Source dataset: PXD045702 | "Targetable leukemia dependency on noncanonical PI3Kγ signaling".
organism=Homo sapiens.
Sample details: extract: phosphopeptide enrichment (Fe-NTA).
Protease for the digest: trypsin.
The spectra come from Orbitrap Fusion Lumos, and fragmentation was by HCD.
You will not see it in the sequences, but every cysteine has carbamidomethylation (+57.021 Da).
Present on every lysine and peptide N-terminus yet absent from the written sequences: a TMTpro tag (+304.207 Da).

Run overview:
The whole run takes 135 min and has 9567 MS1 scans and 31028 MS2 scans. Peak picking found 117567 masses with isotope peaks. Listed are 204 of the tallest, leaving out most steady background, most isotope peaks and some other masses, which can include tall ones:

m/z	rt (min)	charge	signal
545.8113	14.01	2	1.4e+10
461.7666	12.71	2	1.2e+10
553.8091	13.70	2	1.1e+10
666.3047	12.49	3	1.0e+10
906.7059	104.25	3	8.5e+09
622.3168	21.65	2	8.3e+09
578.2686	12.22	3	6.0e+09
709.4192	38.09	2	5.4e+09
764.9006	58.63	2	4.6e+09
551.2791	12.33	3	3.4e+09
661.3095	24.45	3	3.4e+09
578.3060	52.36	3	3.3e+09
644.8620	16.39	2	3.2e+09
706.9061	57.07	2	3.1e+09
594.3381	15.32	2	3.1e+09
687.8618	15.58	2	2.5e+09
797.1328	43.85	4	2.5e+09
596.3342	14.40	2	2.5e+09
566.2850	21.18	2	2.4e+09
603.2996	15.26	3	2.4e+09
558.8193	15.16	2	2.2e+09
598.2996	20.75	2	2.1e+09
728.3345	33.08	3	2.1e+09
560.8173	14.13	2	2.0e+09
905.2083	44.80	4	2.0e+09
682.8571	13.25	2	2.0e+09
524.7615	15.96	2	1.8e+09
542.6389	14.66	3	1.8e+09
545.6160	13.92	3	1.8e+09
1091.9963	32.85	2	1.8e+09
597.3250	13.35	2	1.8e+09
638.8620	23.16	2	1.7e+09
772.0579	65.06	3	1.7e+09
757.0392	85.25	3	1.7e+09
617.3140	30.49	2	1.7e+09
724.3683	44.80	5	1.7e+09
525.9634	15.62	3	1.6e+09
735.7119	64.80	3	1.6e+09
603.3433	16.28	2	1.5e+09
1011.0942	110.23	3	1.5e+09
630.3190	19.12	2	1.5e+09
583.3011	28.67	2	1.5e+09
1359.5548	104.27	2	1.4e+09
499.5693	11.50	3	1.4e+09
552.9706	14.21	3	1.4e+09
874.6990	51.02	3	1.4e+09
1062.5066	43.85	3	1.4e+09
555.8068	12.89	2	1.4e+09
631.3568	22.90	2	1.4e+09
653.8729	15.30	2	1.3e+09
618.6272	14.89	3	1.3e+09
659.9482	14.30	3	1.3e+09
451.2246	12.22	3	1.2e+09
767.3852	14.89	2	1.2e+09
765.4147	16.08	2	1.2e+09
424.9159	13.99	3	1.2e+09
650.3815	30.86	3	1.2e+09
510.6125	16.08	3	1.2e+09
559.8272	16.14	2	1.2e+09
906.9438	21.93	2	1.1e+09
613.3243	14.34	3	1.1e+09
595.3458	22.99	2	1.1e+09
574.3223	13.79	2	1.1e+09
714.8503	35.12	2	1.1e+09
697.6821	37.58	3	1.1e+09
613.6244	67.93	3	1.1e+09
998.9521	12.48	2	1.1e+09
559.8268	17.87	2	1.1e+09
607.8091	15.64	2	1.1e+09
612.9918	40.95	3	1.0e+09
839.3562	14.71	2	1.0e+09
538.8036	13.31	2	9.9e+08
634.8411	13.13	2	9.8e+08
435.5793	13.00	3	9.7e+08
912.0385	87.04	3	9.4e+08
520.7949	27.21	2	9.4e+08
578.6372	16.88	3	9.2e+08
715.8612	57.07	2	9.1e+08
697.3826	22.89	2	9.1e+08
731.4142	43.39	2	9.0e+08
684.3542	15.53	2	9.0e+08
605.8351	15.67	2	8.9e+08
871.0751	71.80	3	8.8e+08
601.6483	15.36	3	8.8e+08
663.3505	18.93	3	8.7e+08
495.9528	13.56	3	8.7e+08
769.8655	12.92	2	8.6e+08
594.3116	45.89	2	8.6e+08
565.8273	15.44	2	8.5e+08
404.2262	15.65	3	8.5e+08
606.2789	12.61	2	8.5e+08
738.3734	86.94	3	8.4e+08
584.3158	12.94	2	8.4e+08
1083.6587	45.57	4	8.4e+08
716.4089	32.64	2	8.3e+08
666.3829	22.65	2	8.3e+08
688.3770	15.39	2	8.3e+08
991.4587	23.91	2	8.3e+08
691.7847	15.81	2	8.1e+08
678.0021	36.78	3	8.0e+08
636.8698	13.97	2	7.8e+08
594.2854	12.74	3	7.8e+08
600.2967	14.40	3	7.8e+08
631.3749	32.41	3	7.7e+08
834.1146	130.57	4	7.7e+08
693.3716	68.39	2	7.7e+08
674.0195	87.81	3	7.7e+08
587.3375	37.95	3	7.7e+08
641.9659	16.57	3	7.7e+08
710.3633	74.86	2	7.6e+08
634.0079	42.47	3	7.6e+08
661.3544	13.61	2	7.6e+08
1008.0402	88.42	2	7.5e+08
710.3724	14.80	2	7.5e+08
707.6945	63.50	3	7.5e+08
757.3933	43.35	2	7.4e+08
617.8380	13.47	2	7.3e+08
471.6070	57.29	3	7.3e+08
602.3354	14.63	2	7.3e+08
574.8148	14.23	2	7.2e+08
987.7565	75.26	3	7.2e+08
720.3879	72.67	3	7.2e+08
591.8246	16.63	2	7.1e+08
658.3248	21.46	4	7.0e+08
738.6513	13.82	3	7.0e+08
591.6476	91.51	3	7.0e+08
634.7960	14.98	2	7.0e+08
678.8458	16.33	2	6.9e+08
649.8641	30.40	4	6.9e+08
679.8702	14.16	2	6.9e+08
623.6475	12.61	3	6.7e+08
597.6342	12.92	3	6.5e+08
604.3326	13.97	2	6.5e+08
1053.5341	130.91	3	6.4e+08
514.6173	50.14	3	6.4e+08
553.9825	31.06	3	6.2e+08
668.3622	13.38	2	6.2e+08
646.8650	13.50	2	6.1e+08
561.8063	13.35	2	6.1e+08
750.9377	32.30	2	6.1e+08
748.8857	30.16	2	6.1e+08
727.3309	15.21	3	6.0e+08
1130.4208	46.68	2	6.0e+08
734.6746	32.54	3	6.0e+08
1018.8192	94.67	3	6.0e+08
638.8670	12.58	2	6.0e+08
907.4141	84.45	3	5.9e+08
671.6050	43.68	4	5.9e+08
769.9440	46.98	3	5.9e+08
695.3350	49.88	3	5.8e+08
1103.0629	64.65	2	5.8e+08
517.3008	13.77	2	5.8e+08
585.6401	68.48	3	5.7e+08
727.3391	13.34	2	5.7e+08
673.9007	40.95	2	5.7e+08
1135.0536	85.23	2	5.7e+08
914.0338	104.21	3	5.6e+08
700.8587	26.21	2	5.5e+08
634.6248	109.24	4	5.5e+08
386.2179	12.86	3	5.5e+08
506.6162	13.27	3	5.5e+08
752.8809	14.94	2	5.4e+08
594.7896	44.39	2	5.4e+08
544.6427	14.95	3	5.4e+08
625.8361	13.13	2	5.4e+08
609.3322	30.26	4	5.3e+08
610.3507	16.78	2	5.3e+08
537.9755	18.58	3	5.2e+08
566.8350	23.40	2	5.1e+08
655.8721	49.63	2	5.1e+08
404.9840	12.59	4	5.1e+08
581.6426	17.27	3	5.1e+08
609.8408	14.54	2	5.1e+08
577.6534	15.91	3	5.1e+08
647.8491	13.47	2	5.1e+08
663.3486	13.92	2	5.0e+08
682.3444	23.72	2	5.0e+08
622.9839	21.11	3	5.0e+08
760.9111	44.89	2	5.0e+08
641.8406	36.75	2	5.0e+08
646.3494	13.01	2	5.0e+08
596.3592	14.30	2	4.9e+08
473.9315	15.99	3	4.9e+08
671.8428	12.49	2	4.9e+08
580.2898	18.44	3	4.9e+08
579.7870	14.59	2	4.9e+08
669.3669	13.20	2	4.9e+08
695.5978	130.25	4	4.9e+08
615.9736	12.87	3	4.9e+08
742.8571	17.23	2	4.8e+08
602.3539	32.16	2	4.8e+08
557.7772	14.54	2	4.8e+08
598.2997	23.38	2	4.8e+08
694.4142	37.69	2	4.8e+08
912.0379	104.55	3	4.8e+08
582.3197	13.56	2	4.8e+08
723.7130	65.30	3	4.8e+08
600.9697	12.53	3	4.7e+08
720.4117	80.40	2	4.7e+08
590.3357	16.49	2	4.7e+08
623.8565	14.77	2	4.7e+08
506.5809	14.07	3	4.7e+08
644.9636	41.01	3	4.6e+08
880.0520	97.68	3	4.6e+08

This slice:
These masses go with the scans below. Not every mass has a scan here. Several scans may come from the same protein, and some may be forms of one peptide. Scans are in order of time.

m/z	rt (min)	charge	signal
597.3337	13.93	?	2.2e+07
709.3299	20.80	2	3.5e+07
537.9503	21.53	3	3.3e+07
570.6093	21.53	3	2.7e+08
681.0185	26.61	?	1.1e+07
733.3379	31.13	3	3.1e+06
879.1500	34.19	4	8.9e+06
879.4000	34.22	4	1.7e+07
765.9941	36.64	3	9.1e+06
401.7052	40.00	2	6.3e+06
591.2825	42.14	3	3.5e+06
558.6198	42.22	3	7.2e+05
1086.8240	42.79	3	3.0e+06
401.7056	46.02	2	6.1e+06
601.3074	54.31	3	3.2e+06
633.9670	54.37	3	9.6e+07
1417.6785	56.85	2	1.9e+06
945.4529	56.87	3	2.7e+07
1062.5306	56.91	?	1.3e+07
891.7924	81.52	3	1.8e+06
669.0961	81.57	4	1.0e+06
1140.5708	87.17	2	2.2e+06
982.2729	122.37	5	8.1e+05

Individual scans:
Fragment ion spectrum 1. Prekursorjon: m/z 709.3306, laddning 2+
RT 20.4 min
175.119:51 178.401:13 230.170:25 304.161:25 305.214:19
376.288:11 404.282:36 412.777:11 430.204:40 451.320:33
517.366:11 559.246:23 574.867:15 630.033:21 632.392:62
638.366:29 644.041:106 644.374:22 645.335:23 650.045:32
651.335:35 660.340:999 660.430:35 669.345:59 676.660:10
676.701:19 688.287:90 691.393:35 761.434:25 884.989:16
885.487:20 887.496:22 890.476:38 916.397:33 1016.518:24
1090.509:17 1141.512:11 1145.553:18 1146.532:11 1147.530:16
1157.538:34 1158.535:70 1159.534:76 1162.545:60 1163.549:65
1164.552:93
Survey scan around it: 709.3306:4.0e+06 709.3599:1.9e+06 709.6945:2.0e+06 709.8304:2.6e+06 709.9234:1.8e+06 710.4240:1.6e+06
Marked peaks: {"y1": 175.119, "y2": 304.161, "intact tag": 305.214, "a1": 376.288, "b1": 404.282, "y4-H3PO4": 430.204, "b2": 517.366, "y5-H3PO4": 559.246, "b3": 632.392, "precursor-H3PO4++": 660.340, "y6-H3PO4": 688.287, "b4": 761.434, "b5": 890.476, "y8-H3PO4": 916.397, "b7-H3PO4": 1016.518, "b8-H3PO4": 1145.553}
Best match: VLDEEGS[Phospho]ER (prob. 99%)
Protein: 17S U2 SnRNP complex component HTATSF1 (HTATSF1, O43719)

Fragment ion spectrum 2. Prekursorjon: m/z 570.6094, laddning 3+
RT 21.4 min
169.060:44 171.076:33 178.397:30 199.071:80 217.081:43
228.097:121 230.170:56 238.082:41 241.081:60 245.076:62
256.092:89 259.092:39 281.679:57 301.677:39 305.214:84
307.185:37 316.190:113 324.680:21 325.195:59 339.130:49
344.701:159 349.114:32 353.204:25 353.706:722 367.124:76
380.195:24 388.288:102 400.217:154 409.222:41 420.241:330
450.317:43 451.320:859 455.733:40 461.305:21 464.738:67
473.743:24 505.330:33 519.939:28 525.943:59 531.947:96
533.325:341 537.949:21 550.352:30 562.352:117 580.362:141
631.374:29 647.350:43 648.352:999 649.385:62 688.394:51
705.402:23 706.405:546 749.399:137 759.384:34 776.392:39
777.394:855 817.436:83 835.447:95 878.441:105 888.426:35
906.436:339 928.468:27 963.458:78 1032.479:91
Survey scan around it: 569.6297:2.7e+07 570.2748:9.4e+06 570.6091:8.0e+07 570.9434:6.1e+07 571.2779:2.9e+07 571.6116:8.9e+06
Marked peaks: {"int. DE-CO": 217.081, "int. EE-H2O": 241.081, "int. DE": 245.076, "int. EE": 259.092, "y2-H2O++": 281.679, "intact tag": 305.214, "y3-H3PO4++": 325.195, "y4-H3PO4++": 353.706, "b1": 420.241, "y1": 451.320, "a2": 505.330, "b2": 533.325, "precursor-H3PO4+++": 537.949, "y2-H2O": 562.352, "y2": 580.362, "b3": 648.352, "y3-H3PO4": 649.385, "y4-H3PO4": 706.405, "a4": 749.399, "b4-H2O": 759.384, "b4": 777.394, "y5-H3PO4": 835.447, "a5": 878.441, "b5-H2O": 888.426, "b5": 906.436, "b6": 963.458, "b7-H3PO4": 1032.479}
Best match: DLDEEGS[Phospho]EK (prob. 99%)
Protein: 17S U2 SnRNP complex component HTATSF1 (HTATSF1, O43719)

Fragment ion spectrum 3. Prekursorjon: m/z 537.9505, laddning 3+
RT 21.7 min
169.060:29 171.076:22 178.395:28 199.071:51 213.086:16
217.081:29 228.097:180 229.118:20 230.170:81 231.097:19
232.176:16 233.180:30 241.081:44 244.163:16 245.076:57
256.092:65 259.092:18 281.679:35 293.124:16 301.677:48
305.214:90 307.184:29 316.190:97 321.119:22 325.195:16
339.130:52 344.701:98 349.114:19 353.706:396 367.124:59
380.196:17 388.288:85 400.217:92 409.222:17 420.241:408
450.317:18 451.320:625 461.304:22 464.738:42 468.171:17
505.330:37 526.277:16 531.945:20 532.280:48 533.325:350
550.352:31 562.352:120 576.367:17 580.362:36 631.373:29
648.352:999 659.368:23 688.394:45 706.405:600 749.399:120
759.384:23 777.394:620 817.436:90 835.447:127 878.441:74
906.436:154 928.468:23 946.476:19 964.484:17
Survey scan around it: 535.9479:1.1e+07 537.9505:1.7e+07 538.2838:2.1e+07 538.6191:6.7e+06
Compared with scan 2, this peptide measures about 97.98 Da lighter. The peaks in common include that scan's b1, b2, b3, b4, b5, y1 and y2.
Marked peaks: {"int. S[Dehydrated]E-CO": 171.076, "int. S[Dehydrated]E": 199.071, "int. DE-CO": 217.081, "int. LD": 229.118, "int. EE-CO": 231.097, "int. EE-H2O": 241.081, "int. DE": 245.076, "int. EGS[Dehydrated]": 256.092, "int. EE": 259.092, "y2-H2O++": 281.679, "intact tag": 305.214, "y3-H2O++": 316.190, "y3++": 325.195, "y4-H2O++": 344.701, "y4++": 353.706, "y5-H2O++": 409.222, "b1": 420.241, "y1": 451.320, "a2": 505.330, "precursor-H2O+++": 531.945, "b2": 533.325, "y2-H2O": 562.352, "y2": 580.362, "y3-H2O": 631.373, "b3": 648.352, "y4-H2O": 688.394, "y4": 706.405, "a4": 749.399, "b4-H2O": 759.384, "b4": 777.394, "y5-H2O": 817.436, "y5": 835.447, "a5": 878.441, "b5": 906.436, "y6-H2O": 946.476, "y6": 964.484}
Best match: DLDEEGS[Dehydrated]EK (prob. 85%)
Protein: 17S U2 SnRNP complex component HTATSF1 (HTATSF1, O43719)

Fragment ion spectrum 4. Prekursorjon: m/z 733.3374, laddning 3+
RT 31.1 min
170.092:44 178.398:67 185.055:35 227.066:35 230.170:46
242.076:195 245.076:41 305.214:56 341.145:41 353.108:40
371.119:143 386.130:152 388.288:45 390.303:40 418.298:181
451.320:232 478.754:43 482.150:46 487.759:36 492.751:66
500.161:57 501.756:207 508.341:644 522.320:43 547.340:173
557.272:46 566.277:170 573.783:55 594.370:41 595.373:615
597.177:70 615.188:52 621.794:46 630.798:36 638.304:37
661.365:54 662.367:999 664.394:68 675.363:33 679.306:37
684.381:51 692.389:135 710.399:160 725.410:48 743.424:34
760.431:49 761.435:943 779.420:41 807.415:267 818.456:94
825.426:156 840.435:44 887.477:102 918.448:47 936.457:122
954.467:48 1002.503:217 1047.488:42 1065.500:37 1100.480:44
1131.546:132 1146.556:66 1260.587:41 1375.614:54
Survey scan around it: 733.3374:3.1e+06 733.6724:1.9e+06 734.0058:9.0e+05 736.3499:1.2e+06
Marked peaks: no ion series assigned
Best match: unidentified

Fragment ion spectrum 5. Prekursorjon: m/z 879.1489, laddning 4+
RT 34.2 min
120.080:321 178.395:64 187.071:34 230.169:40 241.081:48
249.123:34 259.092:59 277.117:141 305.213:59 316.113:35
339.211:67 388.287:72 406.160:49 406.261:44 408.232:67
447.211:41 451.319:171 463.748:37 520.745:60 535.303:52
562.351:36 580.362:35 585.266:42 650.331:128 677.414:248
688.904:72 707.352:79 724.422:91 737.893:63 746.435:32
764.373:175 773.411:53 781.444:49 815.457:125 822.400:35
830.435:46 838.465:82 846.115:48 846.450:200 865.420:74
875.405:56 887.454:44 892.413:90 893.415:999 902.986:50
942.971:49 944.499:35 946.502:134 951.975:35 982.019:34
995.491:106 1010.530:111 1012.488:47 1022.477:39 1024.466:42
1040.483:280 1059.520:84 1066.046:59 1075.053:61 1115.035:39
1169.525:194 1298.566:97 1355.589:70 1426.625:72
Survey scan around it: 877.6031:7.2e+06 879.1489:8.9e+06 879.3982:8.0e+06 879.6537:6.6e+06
Marked peaks: {"immonium F": 120.080, "int. GE": 187.071, "int. EE-H2O": 241.081, "int. EF-CO": 249.123, "int. EE": 259.092, "int. EF": 277.117, "intact tag": 305.213, "int. EEG": 316.113, "y3++": 339.211, "int. EFE": 406.160, "b1": 406.261, "y1": 451.319, "b2": 535.303, "y2-H2O": 562.351, "y2": 580.362, "b3": 650.331, "y3": 677.414, "b4": 707.352, "y7-H3PO4++": 737.893, "y4-H3PO4": 746.435, "b5": 764.373, "y8-H3PO4++": 773.411, "y8++": 822.400, "y9-H3PO4++": 830.435, "a6": 865.420, "b6-H2O": 875.405, "y10-H3PO4++": 887.454, "b6": 893.415, "y11-H3PO4++": 951.975, "y12-H3PO4++": 995.491, "a7": 1012.488, "b7-H2O": 1022.477, "b7": 1040.483, "y14-H3PO4++": 1059.520, "b8": 1169.525, "b9": 1298.566, "b10": 1355.589, "b11": 1426.625}
Best match: TEDGGEFEEGASENNAKES[Phospho]S[Phospho]PEK (prob. 99%)
Protein: 17S U2 SnRNP complex component HTATSF1 (HTATSF1, O43719)

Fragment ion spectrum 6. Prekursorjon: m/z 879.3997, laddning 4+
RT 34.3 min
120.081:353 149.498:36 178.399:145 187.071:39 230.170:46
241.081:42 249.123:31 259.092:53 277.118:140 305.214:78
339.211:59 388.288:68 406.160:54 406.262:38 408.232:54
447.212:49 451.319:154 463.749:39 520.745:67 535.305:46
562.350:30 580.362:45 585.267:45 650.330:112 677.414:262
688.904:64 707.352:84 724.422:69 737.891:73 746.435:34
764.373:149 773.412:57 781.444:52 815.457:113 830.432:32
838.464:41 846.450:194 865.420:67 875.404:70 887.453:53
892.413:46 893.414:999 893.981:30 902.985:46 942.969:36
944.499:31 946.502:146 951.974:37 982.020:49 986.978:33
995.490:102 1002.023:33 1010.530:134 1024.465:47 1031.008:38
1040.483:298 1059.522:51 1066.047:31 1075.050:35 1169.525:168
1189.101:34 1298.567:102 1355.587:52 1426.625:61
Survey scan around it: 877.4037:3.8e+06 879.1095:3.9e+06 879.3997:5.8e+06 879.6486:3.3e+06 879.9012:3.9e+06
Marked peaks: {"immonium F": 120.081, "int. GE": 187.071, "int. EE-H2O": 241.081, "int. EF-CO": 249.123, "int. EE": 259.092, "int. EF": 277.118, "intact tag": 305.214, "y3++": 339.211, "int. EFE": 406.160, "b1": 406.262, "y1": 451.319, "b2": 535.305, "y2-H2O": 562.350, "y2": 580.362, "b3": 650.330, "y3": 677.414, "b4": 707.352, "y7-H3PO4++": 737.891, "y4-H3PO4": 746.435, "b5": 764.373, "y8-H3PO4++": 773.412, "y9-H3PO4++": 830.432, "a6": 865.420, "b6-H2O": 875.404, "y10-H3PO4++": 887.453, "b6": 893.414, "y11-H3PO4++": 951.974, "y12-H3PO4++": 995.490, "y13-H3PO4++": 1031.008, "b7": 1040.483, "y14-H3PO4++": 1059.522, "b8": 1169.525, "b9": 1298.567, "b10": 1355.587, "b11": 1426.625}
Best match: TEDGGEFEEGASENNAKES[Phospho]S[Phospho]PEK picked at isotope +1 (prob. 99%)
Protein: 17S U2 SnRNP complex component HTATSF1 (HTATSF1, O43719)

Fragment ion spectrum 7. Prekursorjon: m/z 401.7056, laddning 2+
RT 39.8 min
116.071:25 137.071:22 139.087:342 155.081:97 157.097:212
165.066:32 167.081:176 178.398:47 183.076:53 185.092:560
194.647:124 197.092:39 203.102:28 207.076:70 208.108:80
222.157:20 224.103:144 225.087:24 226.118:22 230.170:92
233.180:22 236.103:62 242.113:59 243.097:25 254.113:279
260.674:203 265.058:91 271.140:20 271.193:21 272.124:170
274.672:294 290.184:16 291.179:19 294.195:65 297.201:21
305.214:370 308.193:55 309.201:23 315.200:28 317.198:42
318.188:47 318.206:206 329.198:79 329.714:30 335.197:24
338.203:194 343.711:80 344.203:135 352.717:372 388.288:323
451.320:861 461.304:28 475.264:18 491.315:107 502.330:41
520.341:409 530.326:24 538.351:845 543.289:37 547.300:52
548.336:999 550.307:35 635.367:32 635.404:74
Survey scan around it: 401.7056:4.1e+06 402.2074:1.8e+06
Marked peaks: no ion series assigned
Best match: unknown

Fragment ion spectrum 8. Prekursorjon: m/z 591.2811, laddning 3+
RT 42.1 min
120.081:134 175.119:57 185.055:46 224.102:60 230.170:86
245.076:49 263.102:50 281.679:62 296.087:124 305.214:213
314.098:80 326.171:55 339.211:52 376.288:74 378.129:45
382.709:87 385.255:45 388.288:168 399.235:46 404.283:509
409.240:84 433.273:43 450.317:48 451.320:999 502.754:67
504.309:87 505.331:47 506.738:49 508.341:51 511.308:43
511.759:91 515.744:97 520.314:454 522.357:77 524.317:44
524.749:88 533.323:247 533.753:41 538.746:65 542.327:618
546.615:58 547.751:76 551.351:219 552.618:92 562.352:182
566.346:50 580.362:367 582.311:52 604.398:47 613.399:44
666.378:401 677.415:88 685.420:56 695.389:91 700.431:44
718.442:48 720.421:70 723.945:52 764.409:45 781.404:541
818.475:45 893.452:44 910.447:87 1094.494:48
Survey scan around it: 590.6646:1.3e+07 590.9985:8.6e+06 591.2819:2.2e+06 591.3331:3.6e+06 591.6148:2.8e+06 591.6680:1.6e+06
Marked peaks: {"immonium F": 120.081, "int. DE": 245.076, "int. FD": 263.102, "y2-H2O++": 281.679, "intact tag": 305.214, "a1": 376.288, "int. FDD": 378.129, "y4-H3PO4++": 382.709, "b1": 404.283, "y1": 451.320, "b2": 551.351, "y2-H2O": 562.352, "y2": 580.362, "b3": 666.378, "y3": 695.389, "y4-H3PO4": 764.409, "b4": 781.404, "y5-H3PO4": 893.452, "b5": 910.447, "b7-H3PO4": 1094.494}
Best match: VFDDES[Phospho]DEK (prob. 99%)
Protein: 17S U2 SnRNP complex component HTATSF1 (HTATSF1, O43719)

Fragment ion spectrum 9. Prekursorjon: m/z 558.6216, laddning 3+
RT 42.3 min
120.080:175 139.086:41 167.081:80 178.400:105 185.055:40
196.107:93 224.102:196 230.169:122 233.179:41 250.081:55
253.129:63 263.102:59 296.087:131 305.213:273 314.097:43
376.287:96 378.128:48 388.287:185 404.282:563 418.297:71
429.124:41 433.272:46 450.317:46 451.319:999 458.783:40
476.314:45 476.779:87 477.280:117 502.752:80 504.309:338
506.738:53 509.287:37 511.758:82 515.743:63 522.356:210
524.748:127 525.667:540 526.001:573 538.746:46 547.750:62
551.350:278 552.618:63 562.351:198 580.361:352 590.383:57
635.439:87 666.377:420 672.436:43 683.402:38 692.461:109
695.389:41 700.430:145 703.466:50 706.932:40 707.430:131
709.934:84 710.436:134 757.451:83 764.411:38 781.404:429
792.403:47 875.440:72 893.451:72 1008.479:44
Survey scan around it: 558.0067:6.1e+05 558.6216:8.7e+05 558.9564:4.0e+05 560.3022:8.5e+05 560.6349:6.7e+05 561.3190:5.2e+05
Compared with scan 8, the neutral mass is about 97.98 Da lighter. The peaks in common include that scan's b1, b2, b3, b4, y1, y2 and y3.
Marked peaks: {"immonium F": 120.080, "int. S[Dehydrated]D": 185.055, "int. FD": 263.102, "int. DES[Dehydrated]-H2O": 296.087, "intact tag": 305.213, "int. DES[Dehydrated]": 314.097, "a1": 376.287, "int. FDD": 378.128, "b1": 404.282, "int. DDES[Dehydrated]": 429.124, "y1": 451.319, "b2": 551.350, "precursor-H2O+++": 552.618, "y2-H2O": 562.351, "y2": 580.361, "b3": 666.377, "y3": 695.389, "y4": 764.411, "b4": 781.404, "y5-H2O": 875.440, "y5": 893.451, "y6": 1008.479}
Best match: VFDDES[Dehydrated]DEK (prob. 85%)
Protein: 17S U2 SnRNP complex component HTATSF1 (HTATSF1, O43719)

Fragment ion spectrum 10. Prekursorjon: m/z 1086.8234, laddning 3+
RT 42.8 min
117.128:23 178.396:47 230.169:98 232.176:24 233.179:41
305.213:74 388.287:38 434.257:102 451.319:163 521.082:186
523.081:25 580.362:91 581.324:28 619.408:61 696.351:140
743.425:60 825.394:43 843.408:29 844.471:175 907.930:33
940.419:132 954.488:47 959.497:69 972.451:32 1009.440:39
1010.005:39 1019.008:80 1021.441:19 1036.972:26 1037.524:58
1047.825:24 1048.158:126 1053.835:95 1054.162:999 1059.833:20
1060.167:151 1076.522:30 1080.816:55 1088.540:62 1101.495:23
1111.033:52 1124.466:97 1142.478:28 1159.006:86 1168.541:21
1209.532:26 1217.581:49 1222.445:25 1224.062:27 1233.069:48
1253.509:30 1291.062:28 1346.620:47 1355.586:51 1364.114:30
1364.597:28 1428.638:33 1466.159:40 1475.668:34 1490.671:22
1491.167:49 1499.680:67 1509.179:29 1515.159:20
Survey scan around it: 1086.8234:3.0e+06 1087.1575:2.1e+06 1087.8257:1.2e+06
Marked peaks: {"intact tag": 305.213, "b1": 434.257, "y1": 451.319, "y2": 580.362, "b2": 581.324, "b3": 696.351, "y3": 743.425, "b4": 825.394, "b9-H3PO4++": 843.408, "y4": 844.471, "b10-H3PO4++": 907.930, "b5": 940.419, "y10++": 954.488, "y5": 959.497, "b11-H3PO4++": 972.451, "b6-H3PO4": 1009.440, "y11-H2O++": 1010.005, "y11++": 1019.008, "b11++": 1021.441, "b12-H3PO4++": 1036.972, "precursor-H3PO4+++": 1054.162, "y12++": 1076.522, "precursor-H2O+++": 1080.816, "y6": 1088.540, "b13-H3PO4++": 1101.495, "y13-H3PO4++": 1111.033, "b7-H3PO4": 1124.466, "b14-H3PO4++": 1159.006, "y14-H3PO4++": 1168.541, "b15-H3PO4++": 1209.532, "y7": 1217.581, "b7": 1222.445, "y15-H3PO4++": 1233.069, "b8-H3PO4": 1253.509, "b16-H3PO4++": 1291.062, "y8": 1346.620, "b17-H3PO4++": 1355.586, "y17-H3PO4++": 1364.114, "y9": 1475.668}
Best match: EFDEDS[Phospho]DEKEEEEDTYEK (prob. 99%)
Protein: 17S U2 SnRNP complex component HTATSF1 (HTATSF1, O43719)

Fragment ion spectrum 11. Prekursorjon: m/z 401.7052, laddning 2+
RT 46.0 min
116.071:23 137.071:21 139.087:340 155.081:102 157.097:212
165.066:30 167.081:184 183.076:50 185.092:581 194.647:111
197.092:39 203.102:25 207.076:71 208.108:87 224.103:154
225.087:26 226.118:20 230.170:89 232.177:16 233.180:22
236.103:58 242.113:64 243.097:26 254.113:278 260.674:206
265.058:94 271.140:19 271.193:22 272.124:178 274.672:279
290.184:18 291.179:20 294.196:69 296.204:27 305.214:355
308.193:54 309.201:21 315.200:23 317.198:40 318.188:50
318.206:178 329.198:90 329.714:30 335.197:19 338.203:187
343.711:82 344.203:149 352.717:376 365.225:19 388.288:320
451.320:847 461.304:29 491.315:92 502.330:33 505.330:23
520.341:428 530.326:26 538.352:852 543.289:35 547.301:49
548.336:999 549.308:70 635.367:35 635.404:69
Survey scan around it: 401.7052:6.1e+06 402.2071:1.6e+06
Marked peaks: no ion series assigned
Best match: no confident match

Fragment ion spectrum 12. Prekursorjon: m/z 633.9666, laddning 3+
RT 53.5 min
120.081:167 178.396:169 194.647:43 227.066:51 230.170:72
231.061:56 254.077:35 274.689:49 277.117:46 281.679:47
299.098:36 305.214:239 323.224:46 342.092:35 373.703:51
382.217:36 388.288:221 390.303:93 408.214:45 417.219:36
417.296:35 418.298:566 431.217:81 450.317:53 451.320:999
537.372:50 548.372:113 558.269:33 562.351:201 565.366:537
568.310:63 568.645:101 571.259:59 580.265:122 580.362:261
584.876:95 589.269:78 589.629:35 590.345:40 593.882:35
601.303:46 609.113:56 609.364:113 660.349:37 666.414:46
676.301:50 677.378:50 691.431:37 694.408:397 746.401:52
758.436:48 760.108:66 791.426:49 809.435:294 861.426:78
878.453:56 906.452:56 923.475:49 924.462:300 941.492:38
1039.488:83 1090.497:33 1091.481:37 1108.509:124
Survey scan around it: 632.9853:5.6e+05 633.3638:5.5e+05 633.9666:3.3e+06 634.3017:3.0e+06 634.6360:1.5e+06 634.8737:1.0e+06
Marked peaks: {"immonium F": 120.081, "int. DD": 231.061, "int. FE": 277.117, "y2-H2O++": 281.679, "intact tag": 305.214, "y4-H3PO4++": 382.217, "a1": 390.303, "b1": 418.298, "y1": 451.320, "a2": 537.372, "y2-H2O": 562.351, "b2": 565.366, "y2": 580.362, "precursor-H3PO4+++": 601.303, "a3": 666.414, "y3-NH3": 677.378, "b3": 694.408, "b4-H2O": 791.426, "b4": 809.435, "y5-H3PO4": 878.453, "b5-H2O": 906.452, "b5": 924.462, "b6": 1039.488, "b7-H3PO4": 1108.509}
Best match: LFEDDDS[Phospho]NEK (prob. 99%)
Protein: 17S U2 SnRNP complex component HTATSF1 (HTATSF1, O43719)

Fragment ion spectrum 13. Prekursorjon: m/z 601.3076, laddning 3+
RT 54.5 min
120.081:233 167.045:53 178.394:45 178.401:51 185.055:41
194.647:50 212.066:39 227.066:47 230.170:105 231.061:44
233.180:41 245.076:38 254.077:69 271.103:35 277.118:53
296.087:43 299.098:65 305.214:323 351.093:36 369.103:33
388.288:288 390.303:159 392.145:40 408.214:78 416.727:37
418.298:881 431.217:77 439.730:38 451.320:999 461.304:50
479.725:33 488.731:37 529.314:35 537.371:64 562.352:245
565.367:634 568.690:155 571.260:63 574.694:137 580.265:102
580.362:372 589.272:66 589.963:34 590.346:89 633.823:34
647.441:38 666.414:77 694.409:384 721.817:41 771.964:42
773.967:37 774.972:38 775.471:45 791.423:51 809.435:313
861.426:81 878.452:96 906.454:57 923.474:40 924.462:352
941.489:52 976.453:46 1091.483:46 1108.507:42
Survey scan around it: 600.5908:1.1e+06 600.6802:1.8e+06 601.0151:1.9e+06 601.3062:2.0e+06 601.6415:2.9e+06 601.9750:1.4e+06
Compared with scan 12, the neutral mass is about 97.98 Da lighter. The peaks in common include scan 12's b1, b2, b3, b4, b5, y1 and y2.
Marked peaks: {"immonium F": 120.081, "int. DS[Dehydrated]-H2O": 167.045, "int. DS[Dehydrated]": 185.055, "int. ED-H2O": 227.066, "int. DD": 231.061, "int. ED": 245.076, "int. FE": 277.118, "int. DS[Dehydrated]N": 299.098, "intact tag": 305.214, "a1": 390.303, "int. FED": 392.145, "b1": 418.298, "y5-NH3++": 431.217, "y5++": 439.730, "y1": 451.320, "y6-NH3++": 488.731, "a2": 537.371, "y2-H2O": 562.352, "b2": 565.367, "y2": 580.362, "a3": 666.414, "b3": 694.409, "b4-H2O": 791.423, "b4": 809.435, "y5-NH3": 861.426, "y5": 878.452, "b5-H2O": 906.454, "b5": 924.462, "y6-NH3": 976.453, "y7-NH3": 1091.483, "b7": 1108.507}
Best match: LFEDDDS[Dehydrated]NEK (prob. 65%)
Protein: 17S U2 SnRNP complex component HTATSF1 (HTATSF1, O43719), if the peptide is right

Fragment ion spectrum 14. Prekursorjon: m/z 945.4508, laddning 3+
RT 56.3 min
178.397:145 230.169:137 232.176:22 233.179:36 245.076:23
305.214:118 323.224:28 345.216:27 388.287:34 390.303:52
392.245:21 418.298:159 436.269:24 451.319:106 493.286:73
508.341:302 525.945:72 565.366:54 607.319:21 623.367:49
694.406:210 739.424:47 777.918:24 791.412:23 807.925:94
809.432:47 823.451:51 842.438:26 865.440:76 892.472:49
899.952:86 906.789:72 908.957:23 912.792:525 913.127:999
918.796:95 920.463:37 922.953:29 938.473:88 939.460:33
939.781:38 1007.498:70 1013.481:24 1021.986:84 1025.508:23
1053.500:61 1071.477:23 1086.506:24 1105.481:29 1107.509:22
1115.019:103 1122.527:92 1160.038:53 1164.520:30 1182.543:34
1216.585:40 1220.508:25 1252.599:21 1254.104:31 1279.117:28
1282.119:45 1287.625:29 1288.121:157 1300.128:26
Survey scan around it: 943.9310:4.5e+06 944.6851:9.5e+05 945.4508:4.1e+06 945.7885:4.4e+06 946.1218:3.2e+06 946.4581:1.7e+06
Marked peaks: {"int. ED": 245.076, "intact tag": 305.214, "a1": 390.303, "b1": 418.298, "y1": 451.319, "y2": 508.341, "b2": 565.366, "y3": 623.367, "b3": 694.406, "b8-H3PO4++": 777.918, "y9++": 807.925, "y5": 809.432, "b4": 823.451, "b9-H3PO4++": 842.438, "y10++": 865.440, "b5-H3PO4": 892.472, "b10-H3PO4++": 899.952, "precursor-H3PO4+++": 912.792, "precursor-H3PO4+++ iso1": 913.127, "y6-H2O": 920.463, "y11++": 922.953, "y6": 938.473, "precursor-NH3+++": 939.781, "b6-H3PO4": 1007.498, "b12-H3PO4++": 1021.986, "y7": 1053.500, "y14-H3PO4++": 1086.506, "b6": 1105.481, "b14-H3PO4++": 1115.019, "b7-H3PO4": 1122.527, "y15-H3PO4++": 1160.038, "y8": 1182.543, "b7": 1220.508}
Best match: LFEES[Phospho]DDKEDEDADGK (prob. 99%)
Protein: 17S U2 SnRNP complex component HTATSF1 (HTATSF1, O43719)

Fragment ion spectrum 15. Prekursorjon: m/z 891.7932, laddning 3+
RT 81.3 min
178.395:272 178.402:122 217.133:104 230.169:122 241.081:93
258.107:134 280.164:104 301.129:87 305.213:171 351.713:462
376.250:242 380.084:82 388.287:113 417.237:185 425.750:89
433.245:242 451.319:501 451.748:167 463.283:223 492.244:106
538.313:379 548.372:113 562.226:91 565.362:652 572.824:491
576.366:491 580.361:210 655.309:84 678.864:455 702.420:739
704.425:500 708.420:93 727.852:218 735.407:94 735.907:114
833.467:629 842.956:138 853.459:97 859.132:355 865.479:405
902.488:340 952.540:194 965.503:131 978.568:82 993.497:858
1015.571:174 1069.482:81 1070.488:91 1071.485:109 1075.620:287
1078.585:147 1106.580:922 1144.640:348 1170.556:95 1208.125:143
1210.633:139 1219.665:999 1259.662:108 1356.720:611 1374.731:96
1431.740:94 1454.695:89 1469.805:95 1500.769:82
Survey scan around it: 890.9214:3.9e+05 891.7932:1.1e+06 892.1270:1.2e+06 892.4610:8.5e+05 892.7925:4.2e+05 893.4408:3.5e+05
Marked peaks: {"int. QE": 258.107, "int. YH": 301.129, "intact tag": 305.213, "y3++": 351.713, "b1": 376.250, "int. PDS[Phospho]": 380.084, "y4++": 433.245, "y1": 451.319, "b2": 463.283, "y6++": 538.313, "a3": 548.372, "y2": 565.362, "y7-H3PO4++": 572.824, "b3": 576.366, "y9-H3PO4++": 678.864, "y3": 702.420, "b4": 704.425, "y9++": 727.852, "y10-H3PO4++": 735.407, "y10-H3PO4++ iso1": 735.907, "b5": 833.467, "precursor-H3PO4+++": 859.132, "y4": 865.479, "a6": 965.503, "y5": 978.568, "b6": 993.497, "y6": 1075.620, "a7": 1078.585, "b7": 1106.580, "y7-H3PO4": 1144.640, "b8": 1219.665, "y8-H3PO4": 1259.662, "y9-H3PO4": 1356.720, "b10": 1431.740, "y9": 1454.695, "y10-H3PO4": 1469.805, "b11-H3PO4": 1500.769}
Best match: ASIQECILPDS[Phospho]PLYHNK (prob. 99%)
Protein: Sphingomyelin phosphodiesterase 4 (SMPD4, Q9NXE4)

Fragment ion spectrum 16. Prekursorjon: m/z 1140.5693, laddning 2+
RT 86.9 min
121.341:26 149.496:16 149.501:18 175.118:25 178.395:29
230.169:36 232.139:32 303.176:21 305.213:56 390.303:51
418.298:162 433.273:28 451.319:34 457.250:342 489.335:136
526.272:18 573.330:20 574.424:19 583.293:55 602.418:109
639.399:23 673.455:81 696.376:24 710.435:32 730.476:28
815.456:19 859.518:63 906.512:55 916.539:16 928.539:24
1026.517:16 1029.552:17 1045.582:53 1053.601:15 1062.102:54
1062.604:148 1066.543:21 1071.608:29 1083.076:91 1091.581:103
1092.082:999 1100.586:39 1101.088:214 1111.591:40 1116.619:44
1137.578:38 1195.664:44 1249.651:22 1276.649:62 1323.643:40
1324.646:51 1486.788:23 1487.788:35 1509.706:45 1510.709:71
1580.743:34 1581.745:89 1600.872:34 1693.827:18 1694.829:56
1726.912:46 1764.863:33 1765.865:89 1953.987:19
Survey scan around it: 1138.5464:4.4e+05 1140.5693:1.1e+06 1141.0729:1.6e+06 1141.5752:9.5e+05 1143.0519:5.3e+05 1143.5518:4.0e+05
Marked peaks: {"y1": 175.118, "y2": 232.139, "y3": 303.176, "intact tag": 305.213, "a1": 390.303, "b1": 418.298, "y5": 457.250, "b2": 489.335, "y6-H3PO4": 526.272, "a3": 574.424, "y7-H3PO4": 583.293, "b3": 602.418, "b4": 673.455, "y8-H3PO4": 696.376, "b5": 730.476, "b6": 859.518, "y10-H3PO4": 906.512, "b7": 916.539, "b8": 1045.582, "y11-H3PO4": 1066.543, "precursor-H3PO4++": 1091.581, "b9": 1116.619, "y12-H3PO4": 1137.578, "b10": 1276.649, "y14-H3PO4": 1323.643, "y14-H3PO4 iso1": 1324.646, "b12": 1486.788, "b12 iso1": 1487.788, "y16-H3PO4": 1509.706, "y16-H3PO4 iso1": 1510.709, "y17-H3PO4": 1580.743, "y18-H3PO4": 1693.827, "y19-H3PO4": 1764.863}
Best match: LALAGEGEACPLLGS[Phospho]PGAGR (prob. 99%)
Protein: Interleukin-17 receptor A (IL17RA, Q96F46)

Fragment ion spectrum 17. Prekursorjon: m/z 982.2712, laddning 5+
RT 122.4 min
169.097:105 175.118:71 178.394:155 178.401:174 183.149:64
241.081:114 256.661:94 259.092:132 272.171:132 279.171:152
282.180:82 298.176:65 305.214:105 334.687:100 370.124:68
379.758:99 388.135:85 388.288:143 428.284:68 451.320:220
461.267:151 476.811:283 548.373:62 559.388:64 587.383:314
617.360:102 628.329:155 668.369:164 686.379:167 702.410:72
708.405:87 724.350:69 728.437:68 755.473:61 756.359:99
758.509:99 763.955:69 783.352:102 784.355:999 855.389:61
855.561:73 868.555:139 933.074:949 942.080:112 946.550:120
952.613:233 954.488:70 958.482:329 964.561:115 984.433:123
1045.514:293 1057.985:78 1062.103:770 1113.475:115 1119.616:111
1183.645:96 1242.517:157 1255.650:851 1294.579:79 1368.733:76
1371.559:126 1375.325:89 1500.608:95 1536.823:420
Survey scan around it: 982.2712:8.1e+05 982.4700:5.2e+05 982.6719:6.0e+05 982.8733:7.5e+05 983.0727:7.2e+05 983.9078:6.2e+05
Marked peaks: {"int. PA": 169.097, "y1": 175.118, "int. EE-H2O": 241.081, "int. EE": 259.092, "int. PAL": 282.180, "int. PLS": 298.176, "intact tag": 305.214, "int. EEE-H2O": 370.124, "int. EEE": 388.135, "b2-H3PO4": 461.267, "int. PGK": 587.383, "y5": 617.360, "y11++": 628.329, "b4-H3PO4": 686.379, "int. DPGK": 702.410, "y17+++": 708.405, "int. PGKPA": 755.473, "a4": 756.359, "b4": 784.355, "int. PGKPAL": 868.555, "y8": 958.482, "y9": 1045.514, "y17++": 1062.103, "y18++": 1119.616, "y19++": 1183.645, "y11": 1255.650, "y12": 1368.733, "y34+++": 1375.325, "y14": 1536.823}
Best match: SS[Phospho]PQPPEGLTEMEEEEEEEQDPGKPALPLSPEDLESLR (prob. 80%); S[Phospho]SPQPPEGLTEMEEEEEEEQDPGKPALPLSPEDLESLR (prob. 10%)
Protein: Interleukin-17 receptor A (IL17RA, Q96F46)

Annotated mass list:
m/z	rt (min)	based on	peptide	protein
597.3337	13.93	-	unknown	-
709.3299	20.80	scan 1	VLDEEGS[Phospho]ER	HTATSF1
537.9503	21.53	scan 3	DLDEEGS[Dehydrated]EK	HTATSF1
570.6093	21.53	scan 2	DLDEEGS[Phospho]EK	HTATSF1
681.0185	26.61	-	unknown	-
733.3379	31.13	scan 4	unknown	-
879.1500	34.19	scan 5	TEDGGEFEEGASENNAKES[Phospho]S[Phospho]PEK	HTATSF1
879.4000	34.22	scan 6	TEDGGEFEEGASENNAKES[Phospho]S[Phospho]PEK picked at isotope +1	HTATSF1
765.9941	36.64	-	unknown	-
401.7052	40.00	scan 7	unknown	-
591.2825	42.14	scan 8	VFDDES[Phospho]DEK	HTATSF1
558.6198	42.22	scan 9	VFDDES[Dehydrated]DEK	HTATSF1
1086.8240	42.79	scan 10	EFDEDS[Phospho]DEKEEEEDTYEK	HTATSF1
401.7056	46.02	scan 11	unknown	-
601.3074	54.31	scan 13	LFEDDDS[Dehydrated]NEK (uncertain)	HTATSF1, if the peptide is right
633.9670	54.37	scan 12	LFEDDDS[Phospho]NEK	HTATSF1
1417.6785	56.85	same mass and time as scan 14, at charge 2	LFEES[Phospho]DDKEDEDADGK	HTATSF1
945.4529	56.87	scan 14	LFEES[Phospho]DDKEDEDADGK	HTATSF1
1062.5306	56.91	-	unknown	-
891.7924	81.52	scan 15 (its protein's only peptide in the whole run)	ASIQECILPDS[Phospho]PLYHNK	SMPD4 (rests on one peptide)
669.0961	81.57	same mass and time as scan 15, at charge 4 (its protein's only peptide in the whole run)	ASIQECILPDS[Phospho]PLYHNK	SMPD4 (rests on one peptide)
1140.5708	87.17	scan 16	LALAGEGEACPLLGS[Phospho]PGAGR	IL17RA
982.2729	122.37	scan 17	SS[Phospho]PQPPEGLTEMEEEEEEEQDPGKPALPLSPEDLESLR (site uncertain)	IL17RA

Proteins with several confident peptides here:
- Scans 1, 2, 3, 5, 6, 8, 9, 10, 12 and 14: 7 peptides of 17S U2 SnRNP complex component HTATSF1 (HTATSF1, O43719). These scans cover residues 434-456, 573-581, 610-645, 672-687 and 696-705 of its 755 residues. Scan 13 may belong here too.
- Scans 16 and 17: 2 peptides of Interleukin-17 receptor A (IL17RA, Q96F46). These scans cover residues 694-713 and 800-837 of its 866 residues.